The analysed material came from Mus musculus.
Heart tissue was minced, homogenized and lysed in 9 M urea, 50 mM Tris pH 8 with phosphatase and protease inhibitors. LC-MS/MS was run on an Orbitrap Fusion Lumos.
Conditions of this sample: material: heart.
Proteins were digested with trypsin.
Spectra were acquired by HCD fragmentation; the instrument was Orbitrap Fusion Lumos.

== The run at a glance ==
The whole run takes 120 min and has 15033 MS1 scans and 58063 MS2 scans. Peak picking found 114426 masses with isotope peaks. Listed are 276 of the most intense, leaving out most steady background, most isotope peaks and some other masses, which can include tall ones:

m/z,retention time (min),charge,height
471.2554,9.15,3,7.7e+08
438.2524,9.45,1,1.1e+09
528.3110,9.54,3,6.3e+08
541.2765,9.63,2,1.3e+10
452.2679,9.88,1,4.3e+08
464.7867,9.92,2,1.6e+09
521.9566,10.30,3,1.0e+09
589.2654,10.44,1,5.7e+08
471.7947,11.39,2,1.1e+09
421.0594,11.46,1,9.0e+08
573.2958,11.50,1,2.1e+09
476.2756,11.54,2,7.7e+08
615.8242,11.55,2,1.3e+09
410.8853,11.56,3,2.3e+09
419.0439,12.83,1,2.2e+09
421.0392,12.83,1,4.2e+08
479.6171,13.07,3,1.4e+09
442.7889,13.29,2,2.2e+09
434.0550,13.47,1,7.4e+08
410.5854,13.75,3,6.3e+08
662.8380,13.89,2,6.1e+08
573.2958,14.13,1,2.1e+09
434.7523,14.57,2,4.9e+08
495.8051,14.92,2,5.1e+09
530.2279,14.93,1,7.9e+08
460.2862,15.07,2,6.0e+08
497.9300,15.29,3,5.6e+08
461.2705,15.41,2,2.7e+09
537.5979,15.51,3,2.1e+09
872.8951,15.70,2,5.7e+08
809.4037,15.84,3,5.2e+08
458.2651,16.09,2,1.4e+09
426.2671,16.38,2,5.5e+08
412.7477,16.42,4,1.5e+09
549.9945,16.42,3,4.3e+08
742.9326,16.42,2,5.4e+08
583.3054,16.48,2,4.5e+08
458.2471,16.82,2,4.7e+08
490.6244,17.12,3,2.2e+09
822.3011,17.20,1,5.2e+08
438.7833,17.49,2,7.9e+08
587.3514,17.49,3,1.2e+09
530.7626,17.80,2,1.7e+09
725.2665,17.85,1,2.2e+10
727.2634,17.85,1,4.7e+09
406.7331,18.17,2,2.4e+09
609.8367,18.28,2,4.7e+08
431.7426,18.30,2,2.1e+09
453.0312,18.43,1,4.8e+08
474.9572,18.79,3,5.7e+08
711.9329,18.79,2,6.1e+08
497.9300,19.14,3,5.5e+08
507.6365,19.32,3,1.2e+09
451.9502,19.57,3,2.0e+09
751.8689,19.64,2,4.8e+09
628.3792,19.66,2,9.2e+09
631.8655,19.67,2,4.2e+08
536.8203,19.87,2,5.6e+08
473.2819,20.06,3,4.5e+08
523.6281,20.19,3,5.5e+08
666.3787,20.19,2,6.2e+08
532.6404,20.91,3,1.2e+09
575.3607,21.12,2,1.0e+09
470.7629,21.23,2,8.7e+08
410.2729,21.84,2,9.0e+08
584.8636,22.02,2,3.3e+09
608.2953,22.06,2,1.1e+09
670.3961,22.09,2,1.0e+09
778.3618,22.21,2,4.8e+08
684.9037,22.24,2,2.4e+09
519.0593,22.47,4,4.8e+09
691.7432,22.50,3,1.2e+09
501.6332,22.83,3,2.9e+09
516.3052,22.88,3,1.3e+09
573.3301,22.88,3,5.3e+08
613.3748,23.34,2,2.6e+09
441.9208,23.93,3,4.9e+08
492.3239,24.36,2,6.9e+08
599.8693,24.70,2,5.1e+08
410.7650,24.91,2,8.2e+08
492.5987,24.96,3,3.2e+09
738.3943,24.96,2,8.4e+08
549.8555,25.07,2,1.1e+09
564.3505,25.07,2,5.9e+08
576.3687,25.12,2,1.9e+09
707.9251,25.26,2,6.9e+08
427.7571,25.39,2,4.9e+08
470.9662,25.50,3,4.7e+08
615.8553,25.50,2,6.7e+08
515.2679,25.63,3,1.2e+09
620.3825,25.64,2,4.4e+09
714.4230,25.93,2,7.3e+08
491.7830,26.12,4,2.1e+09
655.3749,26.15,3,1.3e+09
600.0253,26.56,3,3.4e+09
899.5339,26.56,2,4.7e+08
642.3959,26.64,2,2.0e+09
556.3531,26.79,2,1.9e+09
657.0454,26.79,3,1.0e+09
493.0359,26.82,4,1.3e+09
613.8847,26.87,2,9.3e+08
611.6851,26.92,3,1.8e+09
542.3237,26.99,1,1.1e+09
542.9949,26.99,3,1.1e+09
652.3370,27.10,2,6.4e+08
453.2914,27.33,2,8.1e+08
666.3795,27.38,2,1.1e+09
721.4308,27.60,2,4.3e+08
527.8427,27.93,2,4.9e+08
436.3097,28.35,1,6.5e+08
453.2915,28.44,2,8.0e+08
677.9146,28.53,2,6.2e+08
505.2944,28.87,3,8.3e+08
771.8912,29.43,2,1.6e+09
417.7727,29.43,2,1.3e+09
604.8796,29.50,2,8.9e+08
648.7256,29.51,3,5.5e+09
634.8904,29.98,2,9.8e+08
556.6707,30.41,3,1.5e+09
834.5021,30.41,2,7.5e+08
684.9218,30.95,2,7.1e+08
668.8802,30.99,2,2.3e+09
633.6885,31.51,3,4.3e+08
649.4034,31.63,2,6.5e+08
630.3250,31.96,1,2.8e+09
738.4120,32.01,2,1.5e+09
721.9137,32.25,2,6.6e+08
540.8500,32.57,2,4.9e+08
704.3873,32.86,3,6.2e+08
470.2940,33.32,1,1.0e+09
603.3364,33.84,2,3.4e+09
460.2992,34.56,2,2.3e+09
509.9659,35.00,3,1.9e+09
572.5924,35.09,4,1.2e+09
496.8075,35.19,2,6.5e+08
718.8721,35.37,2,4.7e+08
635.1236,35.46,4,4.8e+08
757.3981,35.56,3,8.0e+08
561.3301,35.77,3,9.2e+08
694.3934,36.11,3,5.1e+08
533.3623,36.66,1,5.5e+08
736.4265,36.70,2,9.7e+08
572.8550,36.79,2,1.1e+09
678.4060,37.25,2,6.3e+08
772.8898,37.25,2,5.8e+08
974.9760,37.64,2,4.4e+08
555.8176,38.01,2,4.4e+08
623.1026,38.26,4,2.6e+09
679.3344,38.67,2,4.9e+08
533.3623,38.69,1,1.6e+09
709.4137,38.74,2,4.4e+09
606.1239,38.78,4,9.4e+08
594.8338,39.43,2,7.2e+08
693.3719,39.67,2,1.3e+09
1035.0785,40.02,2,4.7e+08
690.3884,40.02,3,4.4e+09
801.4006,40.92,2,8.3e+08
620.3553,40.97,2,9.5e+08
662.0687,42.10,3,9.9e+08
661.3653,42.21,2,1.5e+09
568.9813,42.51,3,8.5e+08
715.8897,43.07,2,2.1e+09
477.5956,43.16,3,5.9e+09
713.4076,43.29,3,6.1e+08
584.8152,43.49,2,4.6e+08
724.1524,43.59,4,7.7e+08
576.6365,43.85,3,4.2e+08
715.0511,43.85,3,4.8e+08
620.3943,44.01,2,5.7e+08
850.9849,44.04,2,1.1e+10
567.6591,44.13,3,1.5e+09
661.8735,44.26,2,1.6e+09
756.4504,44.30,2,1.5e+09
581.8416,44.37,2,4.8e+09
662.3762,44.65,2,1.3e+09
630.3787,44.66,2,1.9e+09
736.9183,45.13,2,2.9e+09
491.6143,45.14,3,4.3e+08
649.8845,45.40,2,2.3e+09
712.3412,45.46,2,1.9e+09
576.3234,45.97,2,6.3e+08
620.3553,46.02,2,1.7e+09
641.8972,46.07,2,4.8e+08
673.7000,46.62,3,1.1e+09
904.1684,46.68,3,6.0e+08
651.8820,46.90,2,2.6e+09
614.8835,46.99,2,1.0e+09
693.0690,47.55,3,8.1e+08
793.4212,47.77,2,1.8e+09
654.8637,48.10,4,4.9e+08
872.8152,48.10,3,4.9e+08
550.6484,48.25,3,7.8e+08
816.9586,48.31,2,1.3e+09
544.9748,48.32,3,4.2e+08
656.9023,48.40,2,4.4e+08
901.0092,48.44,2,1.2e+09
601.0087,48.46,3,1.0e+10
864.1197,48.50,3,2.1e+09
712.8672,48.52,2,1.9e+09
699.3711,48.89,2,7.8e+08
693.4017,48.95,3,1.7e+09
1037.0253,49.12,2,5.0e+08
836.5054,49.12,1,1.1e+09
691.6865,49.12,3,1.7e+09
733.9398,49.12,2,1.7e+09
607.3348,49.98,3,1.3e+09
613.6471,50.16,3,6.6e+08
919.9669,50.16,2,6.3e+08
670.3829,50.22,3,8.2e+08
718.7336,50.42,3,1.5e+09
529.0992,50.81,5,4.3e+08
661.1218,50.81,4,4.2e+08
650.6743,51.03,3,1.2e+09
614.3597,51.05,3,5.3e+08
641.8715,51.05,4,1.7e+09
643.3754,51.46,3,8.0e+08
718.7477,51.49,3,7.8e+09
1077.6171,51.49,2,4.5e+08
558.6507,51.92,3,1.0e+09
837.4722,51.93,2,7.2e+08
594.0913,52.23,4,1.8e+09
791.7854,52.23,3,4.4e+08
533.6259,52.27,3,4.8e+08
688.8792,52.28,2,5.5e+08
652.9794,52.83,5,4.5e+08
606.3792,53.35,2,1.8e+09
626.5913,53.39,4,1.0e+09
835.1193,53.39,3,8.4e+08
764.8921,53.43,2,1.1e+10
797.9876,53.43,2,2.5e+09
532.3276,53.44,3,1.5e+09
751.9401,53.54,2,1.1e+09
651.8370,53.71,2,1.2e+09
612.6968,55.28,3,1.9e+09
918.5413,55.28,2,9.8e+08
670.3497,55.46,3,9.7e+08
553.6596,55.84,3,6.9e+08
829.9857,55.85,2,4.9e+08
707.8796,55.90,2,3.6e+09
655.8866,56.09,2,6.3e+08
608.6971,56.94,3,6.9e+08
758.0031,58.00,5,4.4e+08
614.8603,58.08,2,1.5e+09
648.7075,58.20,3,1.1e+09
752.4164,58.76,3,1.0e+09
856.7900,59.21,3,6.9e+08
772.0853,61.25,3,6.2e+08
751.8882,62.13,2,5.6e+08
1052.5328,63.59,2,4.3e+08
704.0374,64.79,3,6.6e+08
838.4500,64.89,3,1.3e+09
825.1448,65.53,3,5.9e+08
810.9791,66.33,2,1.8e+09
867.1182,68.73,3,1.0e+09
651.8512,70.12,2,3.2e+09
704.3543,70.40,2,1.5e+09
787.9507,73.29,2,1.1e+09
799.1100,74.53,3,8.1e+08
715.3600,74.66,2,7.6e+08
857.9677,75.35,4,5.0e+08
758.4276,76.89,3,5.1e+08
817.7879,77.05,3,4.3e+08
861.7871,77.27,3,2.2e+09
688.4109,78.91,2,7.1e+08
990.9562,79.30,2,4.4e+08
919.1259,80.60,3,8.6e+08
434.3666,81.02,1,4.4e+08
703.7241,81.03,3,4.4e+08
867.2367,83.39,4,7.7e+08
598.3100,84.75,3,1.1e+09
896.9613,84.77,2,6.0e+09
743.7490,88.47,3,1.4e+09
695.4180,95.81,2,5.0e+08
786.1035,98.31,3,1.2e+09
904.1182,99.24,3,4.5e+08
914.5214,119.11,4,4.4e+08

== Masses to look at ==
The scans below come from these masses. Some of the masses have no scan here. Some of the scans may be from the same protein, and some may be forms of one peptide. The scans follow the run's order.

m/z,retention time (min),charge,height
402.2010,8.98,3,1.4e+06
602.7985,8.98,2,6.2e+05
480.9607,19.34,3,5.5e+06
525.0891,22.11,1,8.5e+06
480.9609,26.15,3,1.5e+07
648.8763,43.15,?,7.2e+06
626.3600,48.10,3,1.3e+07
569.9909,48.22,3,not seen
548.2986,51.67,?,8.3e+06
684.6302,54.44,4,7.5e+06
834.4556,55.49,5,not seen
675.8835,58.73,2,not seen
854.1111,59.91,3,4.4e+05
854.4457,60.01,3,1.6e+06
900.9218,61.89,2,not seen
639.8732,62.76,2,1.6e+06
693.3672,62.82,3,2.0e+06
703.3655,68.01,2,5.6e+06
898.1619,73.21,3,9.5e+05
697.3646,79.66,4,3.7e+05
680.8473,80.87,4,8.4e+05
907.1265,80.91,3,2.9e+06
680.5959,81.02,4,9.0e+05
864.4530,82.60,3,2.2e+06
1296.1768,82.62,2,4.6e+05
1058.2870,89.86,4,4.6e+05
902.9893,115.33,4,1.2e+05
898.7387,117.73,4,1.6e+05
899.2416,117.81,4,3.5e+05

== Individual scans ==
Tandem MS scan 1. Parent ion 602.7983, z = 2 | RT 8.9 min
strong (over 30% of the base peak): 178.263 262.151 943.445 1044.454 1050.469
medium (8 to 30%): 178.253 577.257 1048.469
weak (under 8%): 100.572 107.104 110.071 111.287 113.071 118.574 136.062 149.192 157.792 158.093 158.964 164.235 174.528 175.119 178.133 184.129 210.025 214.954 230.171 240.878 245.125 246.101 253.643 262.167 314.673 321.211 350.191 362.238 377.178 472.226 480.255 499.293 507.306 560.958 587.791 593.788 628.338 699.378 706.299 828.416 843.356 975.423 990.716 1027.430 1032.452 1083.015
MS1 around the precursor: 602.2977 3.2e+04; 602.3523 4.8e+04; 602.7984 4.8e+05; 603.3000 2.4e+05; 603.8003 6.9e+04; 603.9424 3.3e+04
Suggested sequence: [TMTpro]-GHEAEDSR
P(correct): 0.99
Other possibilities: -
From: Oxysterol-binding protein 1 (Osbp, Q3B7Z2)
Annotated peaks: 175.119: y1, 262.151: y2, 377.178: y3, 577.257: y5, 706.299: y6, 843.356: y7, 362.238: b1, 499.293: b2, 628.338: b3, 699.378: b4, 350.191: b4 2+, 828.416: b5, 943.445: b6, 472.226: b6 2+, 158.093: y1-NH3, 245.125: y2-NH3, 593.788: p-H2O 2+, 110.071: immonium H

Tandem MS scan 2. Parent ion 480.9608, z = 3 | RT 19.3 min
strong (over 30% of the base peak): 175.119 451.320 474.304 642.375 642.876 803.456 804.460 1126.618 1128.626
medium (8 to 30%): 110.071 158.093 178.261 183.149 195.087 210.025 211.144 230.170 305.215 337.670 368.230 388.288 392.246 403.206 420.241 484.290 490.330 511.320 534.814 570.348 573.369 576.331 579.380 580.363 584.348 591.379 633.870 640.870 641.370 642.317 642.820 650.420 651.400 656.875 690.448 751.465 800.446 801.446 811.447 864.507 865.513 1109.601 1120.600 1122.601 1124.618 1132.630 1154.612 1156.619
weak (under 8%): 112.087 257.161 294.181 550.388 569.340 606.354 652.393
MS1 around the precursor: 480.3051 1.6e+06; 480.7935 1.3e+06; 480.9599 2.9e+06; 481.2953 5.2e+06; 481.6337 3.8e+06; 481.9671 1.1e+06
Suggested sequence: [TMTpro]-DK[TMTpro]DTVVR
P(correct): 0.75
Other possibilities: -
From: Tubulin-specific chaperone D (Tbcd, Q8BYA0), if the peptide is right
Annotated peaks: 175.119: y1, 474.304: y4, 511.320: y6 2+, 420.241: b1, 484.290: b3 2+, 534.814: b4 2+, 584.348: b5 2+, 158.093: y1-NH3, 257.161: y2-NH3, 392.246: a1, 112.087: immonium R-NH3, 305.215: intact tag

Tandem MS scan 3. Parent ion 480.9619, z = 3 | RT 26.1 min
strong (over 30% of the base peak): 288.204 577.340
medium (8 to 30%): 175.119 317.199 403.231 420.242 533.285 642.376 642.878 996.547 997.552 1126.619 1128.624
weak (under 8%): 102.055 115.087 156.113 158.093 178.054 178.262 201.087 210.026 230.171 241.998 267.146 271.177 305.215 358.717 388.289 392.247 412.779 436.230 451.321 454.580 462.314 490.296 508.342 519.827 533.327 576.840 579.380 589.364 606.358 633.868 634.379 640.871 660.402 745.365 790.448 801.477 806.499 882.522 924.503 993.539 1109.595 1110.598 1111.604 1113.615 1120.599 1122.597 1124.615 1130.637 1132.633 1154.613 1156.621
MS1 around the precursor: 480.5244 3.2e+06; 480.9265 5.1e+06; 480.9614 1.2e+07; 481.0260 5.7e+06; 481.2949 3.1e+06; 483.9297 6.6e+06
Suggested sequence: [TMTpro]-SK[TMTpro]VDDLR
P(correct): 0.98
Other possibilities: -
From: 26S proteasome regulatory subunit 4 (Psmc1, P62192)
Annotated peaks: 175.119: y1, 288.204: y2, 403.231: y3, 392.247: b1, 412.779: b2 2+, 462.314: b3 2+, 519.827: b4 2+, 577.340: b5 2+, 158.093: y1-NH3, 271.177: y2-NH3, 305.215: intact tag

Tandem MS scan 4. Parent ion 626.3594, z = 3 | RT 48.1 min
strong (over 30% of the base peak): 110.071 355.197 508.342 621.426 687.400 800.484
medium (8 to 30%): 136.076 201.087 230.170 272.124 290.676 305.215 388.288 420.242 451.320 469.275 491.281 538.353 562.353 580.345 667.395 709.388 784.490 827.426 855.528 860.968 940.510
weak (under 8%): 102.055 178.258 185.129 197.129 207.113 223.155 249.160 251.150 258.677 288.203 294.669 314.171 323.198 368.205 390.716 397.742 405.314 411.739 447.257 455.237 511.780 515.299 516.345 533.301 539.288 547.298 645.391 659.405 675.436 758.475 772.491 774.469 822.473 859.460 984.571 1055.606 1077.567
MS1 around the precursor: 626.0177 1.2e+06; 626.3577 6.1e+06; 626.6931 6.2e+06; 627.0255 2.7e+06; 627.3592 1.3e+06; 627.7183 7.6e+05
Suggested sequence: [TMTpro]-DAPVLHIC[Carbamidomethyl]ESK[TMTpro]
P(correct): 0.90
Other possibilities: -
From: Supervillin (Svil, Q8K4L3)
Annotated peaks: 451.320: y1, 538.353: y2, 667.395: y3, 827.426: y4, 940.510: y5, 1077.567: y6, 539.288: y6 2+, 420.242: b1, 491.281: b2, 687.400: b4, 800.484: b5, 469.275: b6 2+, 659.405: a4, 772.491: a5, 102.055: immonium E, 110.071: immonium H, 305.215: intact tag

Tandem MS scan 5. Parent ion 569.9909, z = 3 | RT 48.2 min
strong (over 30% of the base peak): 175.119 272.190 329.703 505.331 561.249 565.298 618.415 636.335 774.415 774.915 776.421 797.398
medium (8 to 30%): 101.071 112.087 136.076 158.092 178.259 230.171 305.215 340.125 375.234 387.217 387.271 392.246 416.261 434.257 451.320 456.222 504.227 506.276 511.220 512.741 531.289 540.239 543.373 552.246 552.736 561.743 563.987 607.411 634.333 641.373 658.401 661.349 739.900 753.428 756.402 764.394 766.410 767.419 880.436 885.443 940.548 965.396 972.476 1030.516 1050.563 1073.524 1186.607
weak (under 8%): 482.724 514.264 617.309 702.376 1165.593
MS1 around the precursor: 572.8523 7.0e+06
Suggested sequence: [TMTpro]-SLLTSEDDRLVR
P(correct): 0.99
Other possibilities: -
From: Supervillin (Svil, Q8K4L3)
Annotated peaks: 175.119: y1, 387.271: y3, 543.373: y4, 272.190: y4 2+, 658.401: y5, 329.703: y5 2+, 387.217: y6 2+, 392.246: b1, 505.331: b2, 618.415: b3, 1050.563: b7, 1165.593: b8, 661.349: b9 2+, 767.419: b11 2+, 158.092: y1-NH3, 641.373: y5-NH3, 756.402: y6-NH3, 885.443: y7-NH3, 972.476: y8-NH3, 1073.524: y9-NH3, 1186.607: y10-NH3, 563.987: p-H2O 3+, 112.087: immonium R-NH3, 305.215: intact tag

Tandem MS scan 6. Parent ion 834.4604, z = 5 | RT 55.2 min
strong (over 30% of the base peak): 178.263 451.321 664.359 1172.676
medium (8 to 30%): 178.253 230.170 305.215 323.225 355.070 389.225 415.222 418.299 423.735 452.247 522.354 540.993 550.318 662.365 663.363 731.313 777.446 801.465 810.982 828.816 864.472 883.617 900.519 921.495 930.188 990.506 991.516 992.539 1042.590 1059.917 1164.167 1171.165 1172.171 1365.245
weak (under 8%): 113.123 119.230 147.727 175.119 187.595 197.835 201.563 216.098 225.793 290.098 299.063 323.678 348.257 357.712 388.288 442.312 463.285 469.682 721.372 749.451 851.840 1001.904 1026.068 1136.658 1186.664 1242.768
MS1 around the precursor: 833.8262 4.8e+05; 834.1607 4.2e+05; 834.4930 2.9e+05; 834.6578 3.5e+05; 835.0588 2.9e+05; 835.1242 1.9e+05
Suggested sequence: [TMTpro]-TGSNISGASSDVSLDEQYK[TMTpro]HQLEETK[TMTpro]K[TMTpro]
P(correct): 0.99
Other possibilities: -
From: Oxysterol-binding protein 1 (Osbp, Q3B7Z2)
Annotated peaks: 451.321: y1, 883.617: y2, 442.312: y2 2+, 1242.768: y5, 810.982: y8 2+, 540.993: y8 3+, 1172.676: y11 2+, 930.188: y15 3+, 463.285: b2, 550.318: b3, 664.359: b4, 777.446: b5, 864.472: b6, 921.495: b7, 992.539: b8, 1164.167: y11-NH3 2+, 749.451: a5, 216.098: int SGA, 290.098: int SSD, 415.222: int DVSL, 305.215: intact tag

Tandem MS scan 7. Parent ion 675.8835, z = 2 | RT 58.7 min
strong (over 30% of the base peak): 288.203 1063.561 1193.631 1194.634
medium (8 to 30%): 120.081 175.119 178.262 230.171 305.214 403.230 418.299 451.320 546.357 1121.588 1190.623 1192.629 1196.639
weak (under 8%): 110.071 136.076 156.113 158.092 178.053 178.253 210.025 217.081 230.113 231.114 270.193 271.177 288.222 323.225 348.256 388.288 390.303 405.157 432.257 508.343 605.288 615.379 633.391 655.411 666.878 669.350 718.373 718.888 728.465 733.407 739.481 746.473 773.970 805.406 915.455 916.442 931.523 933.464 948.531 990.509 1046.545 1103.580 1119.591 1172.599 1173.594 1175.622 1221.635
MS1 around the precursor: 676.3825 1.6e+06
Suggested sequence: [TMTpro]-LQSLSDDLR
P(correct): 0.99
Other possibilities: -
From: Leucine-rich repeat-containing protein 40 (Lrrc40, Q9CRC8)
Annotated peaks: 175.119: y1, 288.203: y2, 403.230: y3, 605.288: y5, 718.373: y6, 805.406: y7, 933.464: y8, 418.299: b1, 546.357: b2, 633.391: b3, 746.473: b4, 948.531: b6, 1063.561: b7, 158.092: y1-NH3, 270.193: y2-H2O, 271.177: y2-NH3, 915.455: y8-H2O, 916.442: y8-NH3, 615.379: b3-H2O, 728.465: b4-H2O, 390.303: a1, 666.878: p-H2O 2+, 305.214: intact tag

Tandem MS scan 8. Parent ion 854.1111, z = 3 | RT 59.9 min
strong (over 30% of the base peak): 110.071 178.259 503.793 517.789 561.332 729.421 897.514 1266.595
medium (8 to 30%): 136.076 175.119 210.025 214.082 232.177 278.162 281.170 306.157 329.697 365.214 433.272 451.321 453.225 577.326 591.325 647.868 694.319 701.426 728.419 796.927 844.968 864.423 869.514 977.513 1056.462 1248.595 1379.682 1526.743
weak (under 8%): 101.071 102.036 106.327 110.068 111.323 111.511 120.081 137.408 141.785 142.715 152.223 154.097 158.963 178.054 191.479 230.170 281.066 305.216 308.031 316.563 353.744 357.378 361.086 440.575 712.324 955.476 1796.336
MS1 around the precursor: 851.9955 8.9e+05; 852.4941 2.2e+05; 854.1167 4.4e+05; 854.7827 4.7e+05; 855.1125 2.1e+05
Suggested sequence: [TMTpro]-QQPAPAHFLPIQSESSTFDR
P(correct): 0.99
Other possibilities: -
From: Supervillin (Svil, Q8K4L3)
Annotated peaks: 175.119: y1, 712.324: y6, 1056.462: y9, 1266.595: y11, 1379.682: y12, 1526.743: y13, 433.272: b1, 561.332: b2, 729.421: b4, 897.514: b6, 517.789: b7 2+, 591.325: b8 2+, 647.868: b9 2+, 694.319: y6-H2O, 1248.595: y11-H2O, 701.426: a4, 869.514: a6, 306.157: int PAH, 453.225: int PAHF, 101.071: immonium Q, 110.071: immonium H, 120.081: immonium F, 305.216: intact tag

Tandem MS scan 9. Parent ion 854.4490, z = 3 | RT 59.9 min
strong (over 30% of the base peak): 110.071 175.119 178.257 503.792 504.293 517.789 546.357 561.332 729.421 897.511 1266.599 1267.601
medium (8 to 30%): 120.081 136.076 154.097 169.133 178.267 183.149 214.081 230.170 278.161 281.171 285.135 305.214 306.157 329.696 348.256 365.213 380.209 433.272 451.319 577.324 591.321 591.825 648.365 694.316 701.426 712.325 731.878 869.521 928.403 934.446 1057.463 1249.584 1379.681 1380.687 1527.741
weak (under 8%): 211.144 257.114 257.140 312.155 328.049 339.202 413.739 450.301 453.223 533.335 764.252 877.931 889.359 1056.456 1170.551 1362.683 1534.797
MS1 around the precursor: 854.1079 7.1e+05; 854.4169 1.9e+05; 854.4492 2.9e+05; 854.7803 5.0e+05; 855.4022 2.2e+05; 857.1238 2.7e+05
Suggested sequence: [TMTpro]-QQPAPAHFLPIQSESSTFDR selected as M+1
P(correct): 0.90
Other possibilities: -
From: Supervillin (Svil, Q8K4L3)
Annotated peaks: 175.119: y1, 712.325: y6, 928.403: y8, 1056.456: y9, 1266.599: y11, 1379.681: y12, 433.272: b1, 561.332: b2, 729.421: b4, 897.511: b6, 517.789: b7 2+, 591.321: b8 2+, 694.316: y6-H2O, 533.335: a2, 701.426: a4, 869.521: a6, 183.149: int LP-CO, 211.144: int LP, 257.140: int HF-CO, 285.135: int HF, 306.157: int PAH, 339.202: int PIQ, 453.223: int PAHF, 110.071: immonium H, 120.081: immonium F, 305.214: intact tag, 591.825: b8 2+ iso1, 1057.463: y9 iso1, 1267.601: y11 iso1, 1380.687: y12 iso1

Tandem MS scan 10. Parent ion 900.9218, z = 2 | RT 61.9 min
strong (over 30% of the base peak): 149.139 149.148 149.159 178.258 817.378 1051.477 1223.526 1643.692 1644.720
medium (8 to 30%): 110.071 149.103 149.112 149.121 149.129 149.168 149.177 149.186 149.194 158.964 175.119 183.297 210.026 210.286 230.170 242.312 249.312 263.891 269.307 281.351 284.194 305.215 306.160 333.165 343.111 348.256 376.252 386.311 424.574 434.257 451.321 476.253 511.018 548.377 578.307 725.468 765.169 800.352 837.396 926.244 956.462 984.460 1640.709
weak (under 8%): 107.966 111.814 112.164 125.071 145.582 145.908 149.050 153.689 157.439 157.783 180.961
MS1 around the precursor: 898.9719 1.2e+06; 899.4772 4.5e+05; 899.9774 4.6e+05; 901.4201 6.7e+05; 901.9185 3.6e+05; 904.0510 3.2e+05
Suggested sequence: [TMTpro]-ASN[Deamidated]GDSFPWNNMR
P(correct): 0.99
Other possibilities: -
From: Endoplasmic reticulum aminopeptidase 1 (Erap1, Q9EQH2)
Annotated peaks: 175.119: y1, 306.160: y2, 817.378: y6, 1051.477: y8, 1223.526: y10, 376.252: b1, 578.307: b3, 837.396: b6, 984.460: b7, 800.352: y6-NH3, 348.256: a1, 956.462: a7, 305.215: intact tag

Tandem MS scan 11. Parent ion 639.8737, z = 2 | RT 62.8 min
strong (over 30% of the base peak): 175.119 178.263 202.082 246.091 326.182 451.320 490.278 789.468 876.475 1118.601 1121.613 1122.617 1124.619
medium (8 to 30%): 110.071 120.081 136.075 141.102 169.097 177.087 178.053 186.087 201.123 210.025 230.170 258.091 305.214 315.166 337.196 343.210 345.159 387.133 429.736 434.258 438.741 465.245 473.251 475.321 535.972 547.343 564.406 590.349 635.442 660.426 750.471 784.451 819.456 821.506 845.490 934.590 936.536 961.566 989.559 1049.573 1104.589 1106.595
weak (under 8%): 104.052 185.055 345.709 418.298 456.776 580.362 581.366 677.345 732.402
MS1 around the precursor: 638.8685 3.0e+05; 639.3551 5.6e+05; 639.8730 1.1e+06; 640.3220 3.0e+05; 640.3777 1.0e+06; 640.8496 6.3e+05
Suggested sequence: [TMTpro]-EILEFPAR
P(correct): 0.99
Other possibilities: -
From: Dedicator of cytokinesis protein 7 (Dock7, Q8R1A4) (or a close relative)
Annotated peaks: 175.119: y1, 343.210: y3, 490.278: y4, 732.402: y6, 845.490: y7, 434.258: b1, 547.343: b2, 660.426: b3, 789.468: b4, 936.536: b5, 326.182: y3-NH3, 473.251: y4-NH3, 120.081: immonium F, 305.214: intact tag

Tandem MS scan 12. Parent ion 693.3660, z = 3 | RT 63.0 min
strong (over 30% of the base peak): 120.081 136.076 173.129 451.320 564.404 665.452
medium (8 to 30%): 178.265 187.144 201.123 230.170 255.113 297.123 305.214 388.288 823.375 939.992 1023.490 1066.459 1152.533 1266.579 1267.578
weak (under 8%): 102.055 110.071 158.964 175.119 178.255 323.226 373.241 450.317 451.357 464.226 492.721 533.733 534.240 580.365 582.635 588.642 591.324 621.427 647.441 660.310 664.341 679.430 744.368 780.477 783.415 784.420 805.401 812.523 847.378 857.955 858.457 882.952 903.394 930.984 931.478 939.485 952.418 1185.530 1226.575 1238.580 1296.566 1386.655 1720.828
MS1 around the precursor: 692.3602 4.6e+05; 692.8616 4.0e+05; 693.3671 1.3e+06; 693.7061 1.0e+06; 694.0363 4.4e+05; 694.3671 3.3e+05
Suggested sequence: SIYGSRFPDENFTLK[TMTpro]
P(correct): 0.99
Other possibilities: -
From: Peptidyl-prolyl cis-trans isomerase F, mitochondrial (Ppif, Q99KR7)
Annotated peaks: 451.320: y1, 564.404: y2, 665.452: y3, 812.523: y4, 857.955: y12 2+, 939.485: y13 2+, 201.123: b2, 664.341: b6, 1023.490: b9, 1152.533: b10, 1266.579: b11, 647.441: y3-H2O, 930.984: y13-NH3 2+, 173.129: a2, 1238.580: a11, 464.226: int YGSR, 102.055: immonium E, 120.081: immonium F, 136.076: immonium Y, 305.214: intact tag, 931.478: y13-NH3 2+ iso1, 1267.578: b11 iso1

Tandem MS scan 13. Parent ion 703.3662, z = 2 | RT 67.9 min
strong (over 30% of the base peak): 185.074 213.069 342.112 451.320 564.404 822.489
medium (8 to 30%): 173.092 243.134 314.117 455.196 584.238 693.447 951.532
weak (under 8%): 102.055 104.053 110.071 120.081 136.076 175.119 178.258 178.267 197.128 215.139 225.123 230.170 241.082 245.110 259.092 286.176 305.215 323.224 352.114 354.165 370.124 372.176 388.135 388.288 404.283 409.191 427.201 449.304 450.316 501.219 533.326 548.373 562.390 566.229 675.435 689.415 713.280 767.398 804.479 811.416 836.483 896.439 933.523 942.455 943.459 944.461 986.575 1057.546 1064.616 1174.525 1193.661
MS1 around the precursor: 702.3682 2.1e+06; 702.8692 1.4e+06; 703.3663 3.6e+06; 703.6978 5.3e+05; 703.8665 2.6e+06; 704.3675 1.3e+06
Suggested sequence: SPDFHEEIK[TMTpro]
P(correct): 0.99
Other possibilities: -
From: Dedicator of cytokinesis protein 7 (Dock7, Q8R1A4)
Annotated peaks: 451.320: y1, 564.404: y2, 693.447: y3, 822.489: y4, 675.435: y3-H2O, 804.479: y4-H2O, 354.165: int EEI-H2O, 372.176: int EEI, 102.055: immonium E, 110.071: immonium H, 120.081: immonium F, 305.215: intact tag

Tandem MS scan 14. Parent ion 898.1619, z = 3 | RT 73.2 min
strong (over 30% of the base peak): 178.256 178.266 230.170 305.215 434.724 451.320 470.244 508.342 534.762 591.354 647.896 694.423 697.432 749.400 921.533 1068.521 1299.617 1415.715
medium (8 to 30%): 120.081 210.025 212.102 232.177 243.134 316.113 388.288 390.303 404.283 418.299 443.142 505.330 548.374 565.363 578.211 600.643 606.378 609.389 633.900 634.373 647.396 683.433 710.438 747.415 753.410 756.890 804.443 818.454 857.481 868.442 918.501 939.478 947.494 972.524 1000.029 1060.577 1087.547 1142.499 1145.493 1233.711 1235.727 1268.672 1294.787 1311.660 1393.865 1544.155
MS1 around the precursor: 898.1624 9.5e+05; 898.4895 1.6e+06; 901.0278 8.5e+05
Suggested sequence: [TMTpro]-LTDDK[TMTpro]LVPDDDYWGK[TMTpro]
P(correct): 0.99
Other possibilities: -
From: Supervillin (Svil, Q8K4L3)
Annotated peaks: 451.320: y1, 508.342: y2, 694.423: y3, 857.481: y4, 1087.547: y6, 1299.617: y8, 418.299: b1, 634.373: b3, 749.400: b4, 591.354: b5 2+, 1294.787: b6, 647.896: b6 2+, 1393.865: b7, 697.432: b7 2+, 918.501: b11 2+, 1000.029: b12 2+, 390.303: a1, 606.378: a3, 443.142: int PDDD, 305.215: intact tag
Probably co-isolated: [TMTpro]-VTTM[Oxidation]DAELEFAIQPNTTGK[TMTpro], charge 3, m/z 897.48; its peaks: 505.330: b2, 609.389: y3, 710.438: y4, 753.410: b4, 868.442: b5, 921.533: y6, 939.478: b6, 1068.521: b7, 1233.711: y9

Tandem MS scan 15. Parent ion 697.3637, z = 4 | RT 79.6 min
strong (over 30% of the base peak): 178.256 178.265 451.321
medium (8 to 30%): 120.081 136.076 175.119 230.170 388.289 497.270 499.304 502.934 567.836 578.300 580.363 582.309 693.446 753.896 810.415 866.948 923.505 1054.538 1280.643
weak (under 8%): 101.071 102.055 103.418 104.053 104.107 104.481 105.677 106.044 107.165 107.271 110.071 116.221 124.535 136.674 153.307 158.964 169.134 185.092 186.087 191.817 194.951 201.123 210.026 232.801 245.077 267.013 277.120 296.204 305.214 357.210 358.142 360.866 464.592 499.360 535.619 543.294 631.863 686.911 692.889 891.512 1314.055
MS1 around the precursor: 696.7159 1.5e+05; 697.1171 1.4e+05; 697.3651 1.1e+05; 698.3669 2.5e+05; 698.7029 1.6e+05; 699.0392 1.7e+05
Suggested sequence: [TMTpro]-MK[TMTpro]EHQEDPEMLIDLMYR
P(correct): 0.99
Other possibilities: -
From: Dedicator of cytokinesis protein 7 (Dock7, Q8R1A4)
Annotated peaks: 175.119: y1, 582.309: y4, 810.415: y6, 923.505: y7, 1054.538: y8, 1280.643: y10, 499.304: b3 2+, 567.836: b4 2+, 631.863: b5 2+, 464.592: b6 3+, 753.896: b7 2+, 502.934: b7 3+, 866.948: b9 2+, 578.300: b9 3+, 358.142: int PEM, 101.071: immonium Q, 102.055: immonium E, 104.053: immonium M, 110.071: immonium H, 136.076: immonium Y, 305.214: intact tag

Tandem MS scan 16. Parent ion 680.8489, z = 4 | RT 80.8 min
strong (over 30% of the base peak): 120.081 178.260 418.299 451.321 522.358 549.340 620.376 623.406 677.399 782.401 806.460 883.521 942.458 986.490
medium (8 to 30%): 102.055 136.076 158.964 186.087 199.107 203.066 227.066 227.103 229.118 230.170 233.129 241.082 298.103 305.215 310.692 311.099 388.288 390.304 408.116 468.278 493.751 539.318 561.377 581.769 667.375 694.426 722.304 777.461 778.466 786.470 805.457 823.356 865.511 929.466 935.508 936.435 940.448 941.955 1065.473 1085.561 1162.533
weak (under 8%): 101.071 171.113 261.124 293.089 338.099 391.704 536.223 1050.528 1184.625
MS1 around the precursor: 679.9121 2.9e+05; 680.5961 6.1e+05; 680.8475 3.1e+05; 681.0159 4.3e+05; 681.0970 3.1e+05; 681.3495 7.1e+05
Suggested sequence: [TMTpro]-YAQDFGVVEESC[Carbamidomethyl]FPYTAK[TMTpro] selected as M+1
P(correct): 0.99
Other possibilities: -
From: Dipeptidyl peptidase 1 (Ctsc, P97821)
Annotated peaks: 451.321: y1, 522.358: y2, 623.406: y3, 786.470: y4, 883.521: y5, 468.278: b1, 539.318: b2, 667.375: b3, 782.401: b4, 929.466: b5, 986.490: b6, 1085.561: b7, 1184.625: b8, 865.511: y5-H2O, 101.071: immonium Q, 102.055: immonium E, 120.081: immonium F, 136.076: immonium Y, 305.215: intact tag

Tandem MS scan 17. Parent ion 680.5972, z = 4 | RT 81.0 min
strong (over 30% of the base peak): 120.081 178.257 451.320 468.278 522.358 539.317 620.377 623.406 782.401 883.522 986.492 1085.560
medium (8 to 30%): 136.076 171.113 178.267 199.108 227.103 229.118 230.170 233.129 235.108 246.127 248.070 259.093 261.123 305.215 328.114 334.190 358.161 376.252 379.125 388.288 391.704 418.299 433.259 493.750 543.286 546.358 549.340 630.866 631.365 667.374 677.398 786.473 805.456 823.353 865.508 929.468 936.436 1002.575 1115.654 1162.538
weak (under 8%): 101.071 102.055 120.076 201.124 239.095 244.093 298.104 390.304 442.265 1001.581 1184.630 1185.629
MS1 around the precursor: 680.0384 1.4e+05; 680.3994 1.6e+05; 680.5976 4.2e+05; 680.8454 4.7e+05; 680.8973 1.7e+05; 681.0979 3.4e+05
Suggested sequence: [TMTpro]-YAQDFGVVEESC[Carbamidomethyl]FPYTAK[TMTpro]
P(correct): 0.99
Other possibilities: -
From: Dipeptidyl peptidase 1 (Ctsc, P97821)
Annotated peaks: 451.320: y1, 522.358: y2, 623.406: y3, 786.473: y4, 883.522: y5, 442.265: y5 2+, 468.278: b1, 539.317: b2, 667.374: b3, 782.401: b4, 929.468: b5, 986.492: b6, 1085.560: b7, 1184.630: b8, 865.508: y5-H2O, 433.259: y5-H2O 2+, 201.124: int VE-CO, 229.118: int VE, 233.129: int PY-CO, 244.093: int QD, 248.070: int SC[Carbamidomethyl], 259.093: int EE, 261.123: int PY, 358.161: int VEE, 101.071: immonium Q, 102.055: immonium E, 120.081: immonium F, 136.076: immonium Y, 305.215: intact tag, 1185.629: b8 iso1

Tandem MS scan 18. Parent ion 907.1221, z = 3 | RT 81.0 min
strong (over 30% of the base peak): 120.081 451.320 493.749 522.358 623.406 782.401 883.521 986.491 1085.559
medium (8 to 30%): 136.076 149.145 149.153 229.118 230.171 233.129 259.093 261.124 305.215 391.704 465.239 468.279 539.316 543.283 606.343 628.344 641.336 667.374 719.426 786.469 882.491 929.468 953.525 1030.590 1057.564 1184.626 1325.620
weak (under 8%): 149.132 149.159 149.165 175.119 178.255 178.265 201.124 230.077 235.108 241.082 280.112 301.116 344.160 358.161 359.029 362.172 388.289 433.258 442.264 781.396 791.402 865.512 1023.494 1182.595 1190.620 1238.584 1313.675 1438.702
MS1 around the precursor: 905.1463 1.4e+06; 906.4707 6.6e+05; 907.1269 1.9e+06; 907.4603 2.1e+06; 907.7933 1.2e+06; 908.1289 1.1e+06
Same neutral mass as scan 17, in a different charge state and at about the same time. Recurring here: scan 17's b7, b8, y1, y2, y3, y4, y5 and y5 2+.
Suggested sequence: [TMTpro]-YAQDFGVVEESC[Carbamidomethyl]FPYTAK[TMTpro]
P(correct): 0.99
Other possibilities: -
From: Dipeptidyl peptidase 1 (Ctsc, P97821)
Annotated peaks: 451.320: y1, 522.358: y2, 623.406: y3, 786.469: y4, 883.521: y5, 442.264: y5 2+, 1030.590: y6, 1190.620: y7, 468.279: b1, 539.316: b2, 667.374: b3, 782.401: b4, 929.468: b5, 986.491: b6, 1085.559: b7, 1184.626: b8, 1313.675: b9, 865.512: y5-H2O, 433.258: y5-H2O 2+, 1057.564: a7, 201.124: int VE-CO, 229.118: int VE, 233.129: int PY-CO, 241.082: int EE-H2O, 259.093: int EE, 261.124: int PY, 344.160: int PYT-H2O, 358.161: int VEE, 362.172: int PYT, 120.081: immonium F, 136.076: immonium Y, 305.215: intact tag

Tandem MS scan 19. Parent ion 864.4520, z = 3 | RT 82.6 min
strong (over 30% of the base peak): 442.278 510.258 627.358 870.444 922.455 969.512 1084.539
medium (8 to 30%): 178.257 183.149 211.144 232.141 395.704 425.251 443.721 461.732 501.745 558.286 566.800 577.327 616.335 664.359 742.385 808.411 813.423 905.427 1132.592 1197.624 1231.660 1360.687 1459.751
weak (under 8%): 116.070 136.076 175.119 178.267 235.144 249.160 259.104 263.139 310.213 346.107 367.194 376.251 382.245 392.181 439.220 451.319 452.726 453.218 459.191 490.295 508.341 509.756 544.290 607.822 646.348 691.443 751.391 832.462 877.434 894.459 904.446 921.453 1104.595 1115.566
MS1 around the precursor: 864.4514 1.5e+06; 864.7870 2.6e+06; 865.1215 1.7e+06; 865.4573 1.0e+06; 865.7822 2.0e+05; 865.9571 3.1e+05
Suggested sequence: [TMTpro]-ANSSSGNPLVYLDVGADGQPLGR
P(correct): 0.99
Other possibilities: -
From: Peptidyl-prolyl cis-trans isomerase F, mitochondrial (Ppif, Q99KR7)
Annotated peaks: 175.119: y1, 232.141: y2, 442.278: y4, 627.358: y6, 742.385: y7, 813.423: y8, 870.444: y9, 969.512: y10, 1084.539: y11, 1197.624: y12, 1360.687: y13, 1459.751: y14, 376.251: b1, 490.295: b2, 577.327: b3, 664.359: b4, 751.391: b5, 808.411: b6, 922.455: b7, 1132.592: b9, 1231.660: b10, 425.251: y4-NH3, 646.348: b4-H2O, 904.446: b7-H2O, 905.427: b7-NH3, 1115.566: b9-NH3, 894.459: a7, 1104.595: a9, 183.149: int PL-CO, 211.144: int PL, 235.144: int VY-CO, 259.104: int SGN, 263.139: int VY, 310.213: int PLV, 392.181: int YLD, 136.076: immonium Y

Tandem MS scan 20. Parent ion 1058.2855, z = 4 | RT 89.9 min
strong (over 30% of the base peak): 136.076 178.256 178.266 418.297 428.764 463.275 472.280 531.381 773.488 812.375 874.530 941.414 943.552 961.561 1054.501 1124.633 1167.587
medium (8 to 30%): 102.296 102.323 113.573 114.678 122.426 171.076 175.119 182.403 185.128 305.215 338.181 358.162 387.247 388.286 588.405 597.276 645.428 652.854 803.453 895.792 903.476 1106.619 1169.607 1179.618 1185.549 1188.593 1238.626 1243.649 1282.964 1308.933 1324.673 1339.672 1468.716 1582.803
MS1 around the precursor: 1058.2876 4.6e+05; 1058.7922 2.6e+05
Suggested sequence: [TMTpro]-LLGGQTSYQSAGDPK[TMTpro]EDELYETAIIETNC[Carbamidomethyl]VYR selected as M+1
P(correct): 0.95
Other possibilities: -
From: Supervillin (Svil, Q8K4L3)
Annotated peaks: 175.119: y1, 338.181: y2, 597.276: y4, 812.375: y6, 941.414: y7, 1054.501: y8, 1167.587: y9, 1238.626: y10, 1339.672: y11, 1468.716: y12, 418.297: b1, 531.381: b2, 588.405: b3, 645.428: b4, 773.488: b5, 874.530: b6, 961.561: b7, 1124.633: b8, 1582.803: b13, 943.552: b7-H2O, 1106.619: b8-H2O, 1169.607: b17-H2O 2+, 185.128: int AI, 358.162: int DEL, 903.476: int PK[TMTpro]EDE, 136.076: immonium Y, 305.215: intact tag

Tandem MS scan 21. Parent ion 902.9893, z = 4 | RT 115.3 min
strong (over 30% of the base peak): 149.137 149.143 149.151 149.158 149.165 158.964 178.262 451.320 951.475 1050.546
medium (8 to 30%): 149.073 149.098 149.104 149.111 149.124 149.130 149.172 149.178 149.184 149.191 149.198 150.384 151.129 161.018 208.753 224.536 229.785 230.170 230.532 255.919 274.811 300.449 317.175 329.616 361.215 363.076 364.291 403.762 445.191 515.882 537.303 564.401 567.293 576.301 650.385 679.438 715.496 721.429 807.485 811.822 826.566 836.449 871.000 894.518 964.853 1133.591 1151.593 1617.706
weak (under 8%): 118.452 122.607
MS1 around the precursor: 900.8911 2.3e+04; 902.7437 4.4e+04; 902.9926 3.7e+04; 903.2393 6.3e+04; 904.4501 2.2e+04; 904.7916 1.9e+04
Suggested sequence: [TMTpro]-MTLADDVTLDDLIM[Oxidation]AK[TMTpro]DDLSGADIK[TMTpro] selected as M+1
P(correct): 0.99
Other possibilities: -
From: 26S proteasome regulatory subunit 4 (Psmc1, P62192)
Annotated peaks: 451.320: y1, 564.401: y2, 679.438: y3, 807.485: y5, 894.518: y6, 871.000: y11 2+, 537.303: b2, 650.385: b3, 721.429: b4, 836.449: b5, 951.475: b6, 1050.546: b7, 1151.593: b8, 1133.591: b8-H2O, 445.191: int TLDD

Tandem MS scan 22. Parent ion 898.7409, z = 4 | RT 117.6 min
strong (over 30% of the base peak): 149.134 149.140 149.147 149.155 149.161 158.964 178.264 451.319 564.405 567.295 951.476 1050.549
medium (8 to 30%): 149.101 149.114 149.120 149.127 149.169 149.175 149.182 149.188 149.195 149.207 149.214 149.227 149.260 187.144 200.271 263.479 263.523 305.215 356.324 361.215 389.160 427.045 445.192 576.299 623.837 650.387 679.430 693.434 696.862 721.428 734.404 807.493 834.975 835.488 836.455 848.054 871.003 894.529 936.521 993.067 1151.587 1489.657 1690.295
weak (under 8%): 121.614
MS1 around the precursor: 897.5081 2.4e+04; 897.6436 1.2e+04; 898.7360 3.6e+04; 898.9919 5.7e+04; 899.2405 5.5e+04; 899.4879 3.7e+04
Suggested sequence: [TMTpro]-MTLADDVTLDDLIMAK[TMTpro]DDLSGADIK[TMTpro]
P(correct): 0.99
Other possibilities: -
From: 26S proteasome regulatory subunit 4 (Psmc1, P62192)
Annotated peaks: 451.319: y1, 564.405: y2, 679.430: y3, 807.493: y5, 894.529: y6, 835.488: y10 2+, 871.003: y11 2+, 936.521: y12 2+, 993.067: y13 2+, 650.387: b3, 721.428: b4, 836.455: b5, 951.476: b6, 1050.549: b7, 1151.587: b8, 693.434: a4, 445.192: int TLDD, 734.404: int AK[TMTpro]DD, 305.215: intact tag

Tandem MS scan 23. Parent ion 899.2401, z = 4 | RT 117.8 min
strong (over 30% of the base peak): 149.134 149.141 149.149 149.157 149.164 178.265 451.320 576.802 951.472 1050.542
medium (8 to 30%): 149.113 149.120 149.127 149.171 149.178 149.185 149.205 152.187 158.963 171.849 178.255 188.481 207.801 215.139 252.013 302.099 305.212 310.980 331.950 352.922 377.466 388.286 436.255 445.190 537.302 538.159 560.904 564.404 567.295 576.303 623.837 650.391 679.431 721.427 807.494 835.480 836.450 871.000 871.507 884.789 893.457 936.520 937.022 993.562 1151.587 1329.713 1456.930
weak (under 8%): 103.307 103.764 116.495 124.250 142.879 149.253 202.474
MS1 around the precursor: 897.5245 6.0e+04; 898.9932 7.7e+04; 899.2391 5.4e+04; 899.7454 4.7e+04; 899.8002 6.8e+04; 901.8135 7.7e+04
Suggested sequence: [TMTpro]-MTLADDVTLDDLIMAK[TMTpro]DDLSGADIK[TMTpro] selected as M+2
P(correct): 0.99
Other possibilities: -
From: 26S proteasome regulatory subunit 4 (Psmc1, P62192)
Annotated peaks: 451.320: y1, 564.404: y2, 679.431: y3, 807.494: y5, 835.480: y10 2+, 871.000: y11 2+, 936.520: y12 2+, 436.255: b1, 537.302: b2, 650.391: b3, 721.427: b4, 836.450: b5, 951.472: b6, 1050.542: b7, 1151.587: b8, 302.099: int ADD, 445.190: int TLDD, 305.212: intact tag, 871.507: y11 2+ iso1, 937.022: y12 2+ iso1

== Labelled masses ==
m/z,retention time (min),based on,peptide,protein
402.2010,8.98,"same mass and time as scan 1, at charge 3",[TMTpro]-GHEAEDSR,Osbp
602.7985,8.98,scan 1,[TMTpro]-GHEAEDSR,Osbp
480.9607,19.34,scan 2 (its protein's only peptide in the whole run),[TMTpro]-DK[TMTpro]DTVVR (uncertain),"Tbcd, if the peptide is right (rests on one peptide)"
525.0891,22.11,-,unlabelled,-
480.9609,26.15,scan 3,[TMTpro]-SK[TMTpro]VDDLR,Psmc1
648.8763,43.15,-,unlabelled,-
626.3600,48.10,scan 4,[TMTpro]-DAPVLHIC[Carbamidomethyl]ESK[TMTpro],Svil
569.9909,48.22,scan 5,[TMTpro]-SLLTSEDDRLVR,Svil
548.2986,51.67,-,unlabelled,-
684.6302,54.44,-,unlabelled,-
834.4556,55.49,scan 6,[TMTpro]-TGSNISGASSDVSLDEQYK[TMTpro]HQLEETK[TMTpro]K[TMTpro],Osbp
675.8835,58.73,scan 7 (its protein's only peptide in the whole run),[TMTpro]-LQSLSDDLR,Lrrc40 (rests on one peptide)
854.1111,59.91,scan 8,[TMTpro]-QQPAPAHFLPIQSESSTFDR,Svil
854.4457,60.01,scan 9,[TMTpro]-QQPAPAHFLPIQSESSTFDR selected as M+1,Svil
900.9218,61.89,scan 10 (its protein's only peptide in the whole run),[TMTpro]-ASN[Deamidated]GDSFPWNNMR,Erap1 (rests on one peptide)
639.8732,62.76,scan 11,[TMTpro]-EILEFPAR,Dock7 (or a close relative)
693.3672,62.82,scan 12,SIYGSRFPDENFTLK[TMTpro],Ppif
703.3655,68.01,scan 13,SPDFHEEIK[TMTpro],Dock7
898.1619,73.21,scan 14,[TMTpro]-LTDDK[TMTpro]LVPDDDYWGK[TMTpro],Svil
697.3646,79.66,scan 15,[TMTpro]-MK[TMTpro]EHQEDPEMLIDLMYR,Dock7
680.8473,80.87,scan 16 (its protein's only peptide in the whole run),[TMTpro]-YAQDFGVVEESC[Carbamidomethyl]FPYTAK[TMTpro] selected as M+1,Ctsc (rests on one peptide)
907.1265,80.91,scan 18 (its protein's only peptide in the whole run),[TMTpro]-YAQDFGVVEESC[Carbamidomethyl]FPYTAK[TMTpro],Ctsc (rests on one peptide)
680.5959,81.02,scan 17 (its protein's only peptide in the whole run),[TMTpro]-YAQDFGVVEESC[Carbamidomethyl]FPYTAK[TMTpro],Ctsc (rests on one peptide)
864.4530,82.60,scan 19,[TMTpro]-ANSSSGNPLVYLDVGADGQPLGR,Ppif
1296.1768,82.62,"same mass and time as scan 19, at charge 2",[TMTpro]-ANSSSGNPLVYLDVGADGQPLGR,Ppif
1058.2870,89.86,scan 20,[TMTpro]-LLGGQTSYQSAGDPK[TMTpro]EDELYETAIIETNC[Carbamidomethyl]VYR selected as M+1,Svil
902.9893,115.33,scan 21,[TMTpro]-MTLADDVTLDDLIM[Oxidation]AK[TMTpro]DDLSGADIK[TMTpro] selected as M+1,Psmc1
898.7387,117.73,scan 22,[TMTpro]-MTLADDVTLDDLIMAK[TMTpro]DDLSGADIK[TMTpro],Psmc1
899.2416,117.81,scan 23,[TMTpro]-MTLADDVTLDDLIMAK[TMTpro]DDLSGADIK[TMTpro] selected as M+2,Psmc1

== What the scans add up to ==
- Scans 1 and 6: 2 peptides of Oxysterol-binding protein 1 (Osbp, Q3B7Z2). These scans cover residues 375-401 and 668-675 of its 805 residues.
- Scans 3, 21, 22 and 23: 2 peptides of 26S proteasome regulatory subunit 4 (Psmc1, P62192). These scans cover residues 97-103 and 372-396 of its 440 residues.
- Scans 4, 5, 8, 9, 14 and 20: 5 peptides of Supervillin (Svil, Q8K4L3). These scans cover residues 313-332, 396-406, 422-433 and 1492-1538 of its 2170 residues.
- Scans 11, 13 and 15: 3 peptides of Dedicator of cytokinesis protein 7 (Dock7, Q8R1A4). These scans cover residues 544-551, 625-633 and 1649-1665 of its 2130 residues. 1 of the peptides could also come from a close relative.
- Scans 12 and 19: 2 peptides of Peptidyl-prolyl cis-trans isomerase F, mitochondrial (Ppif, Q99KR7). These scans cover residues 38-60 and 118-132 of its 206 residues.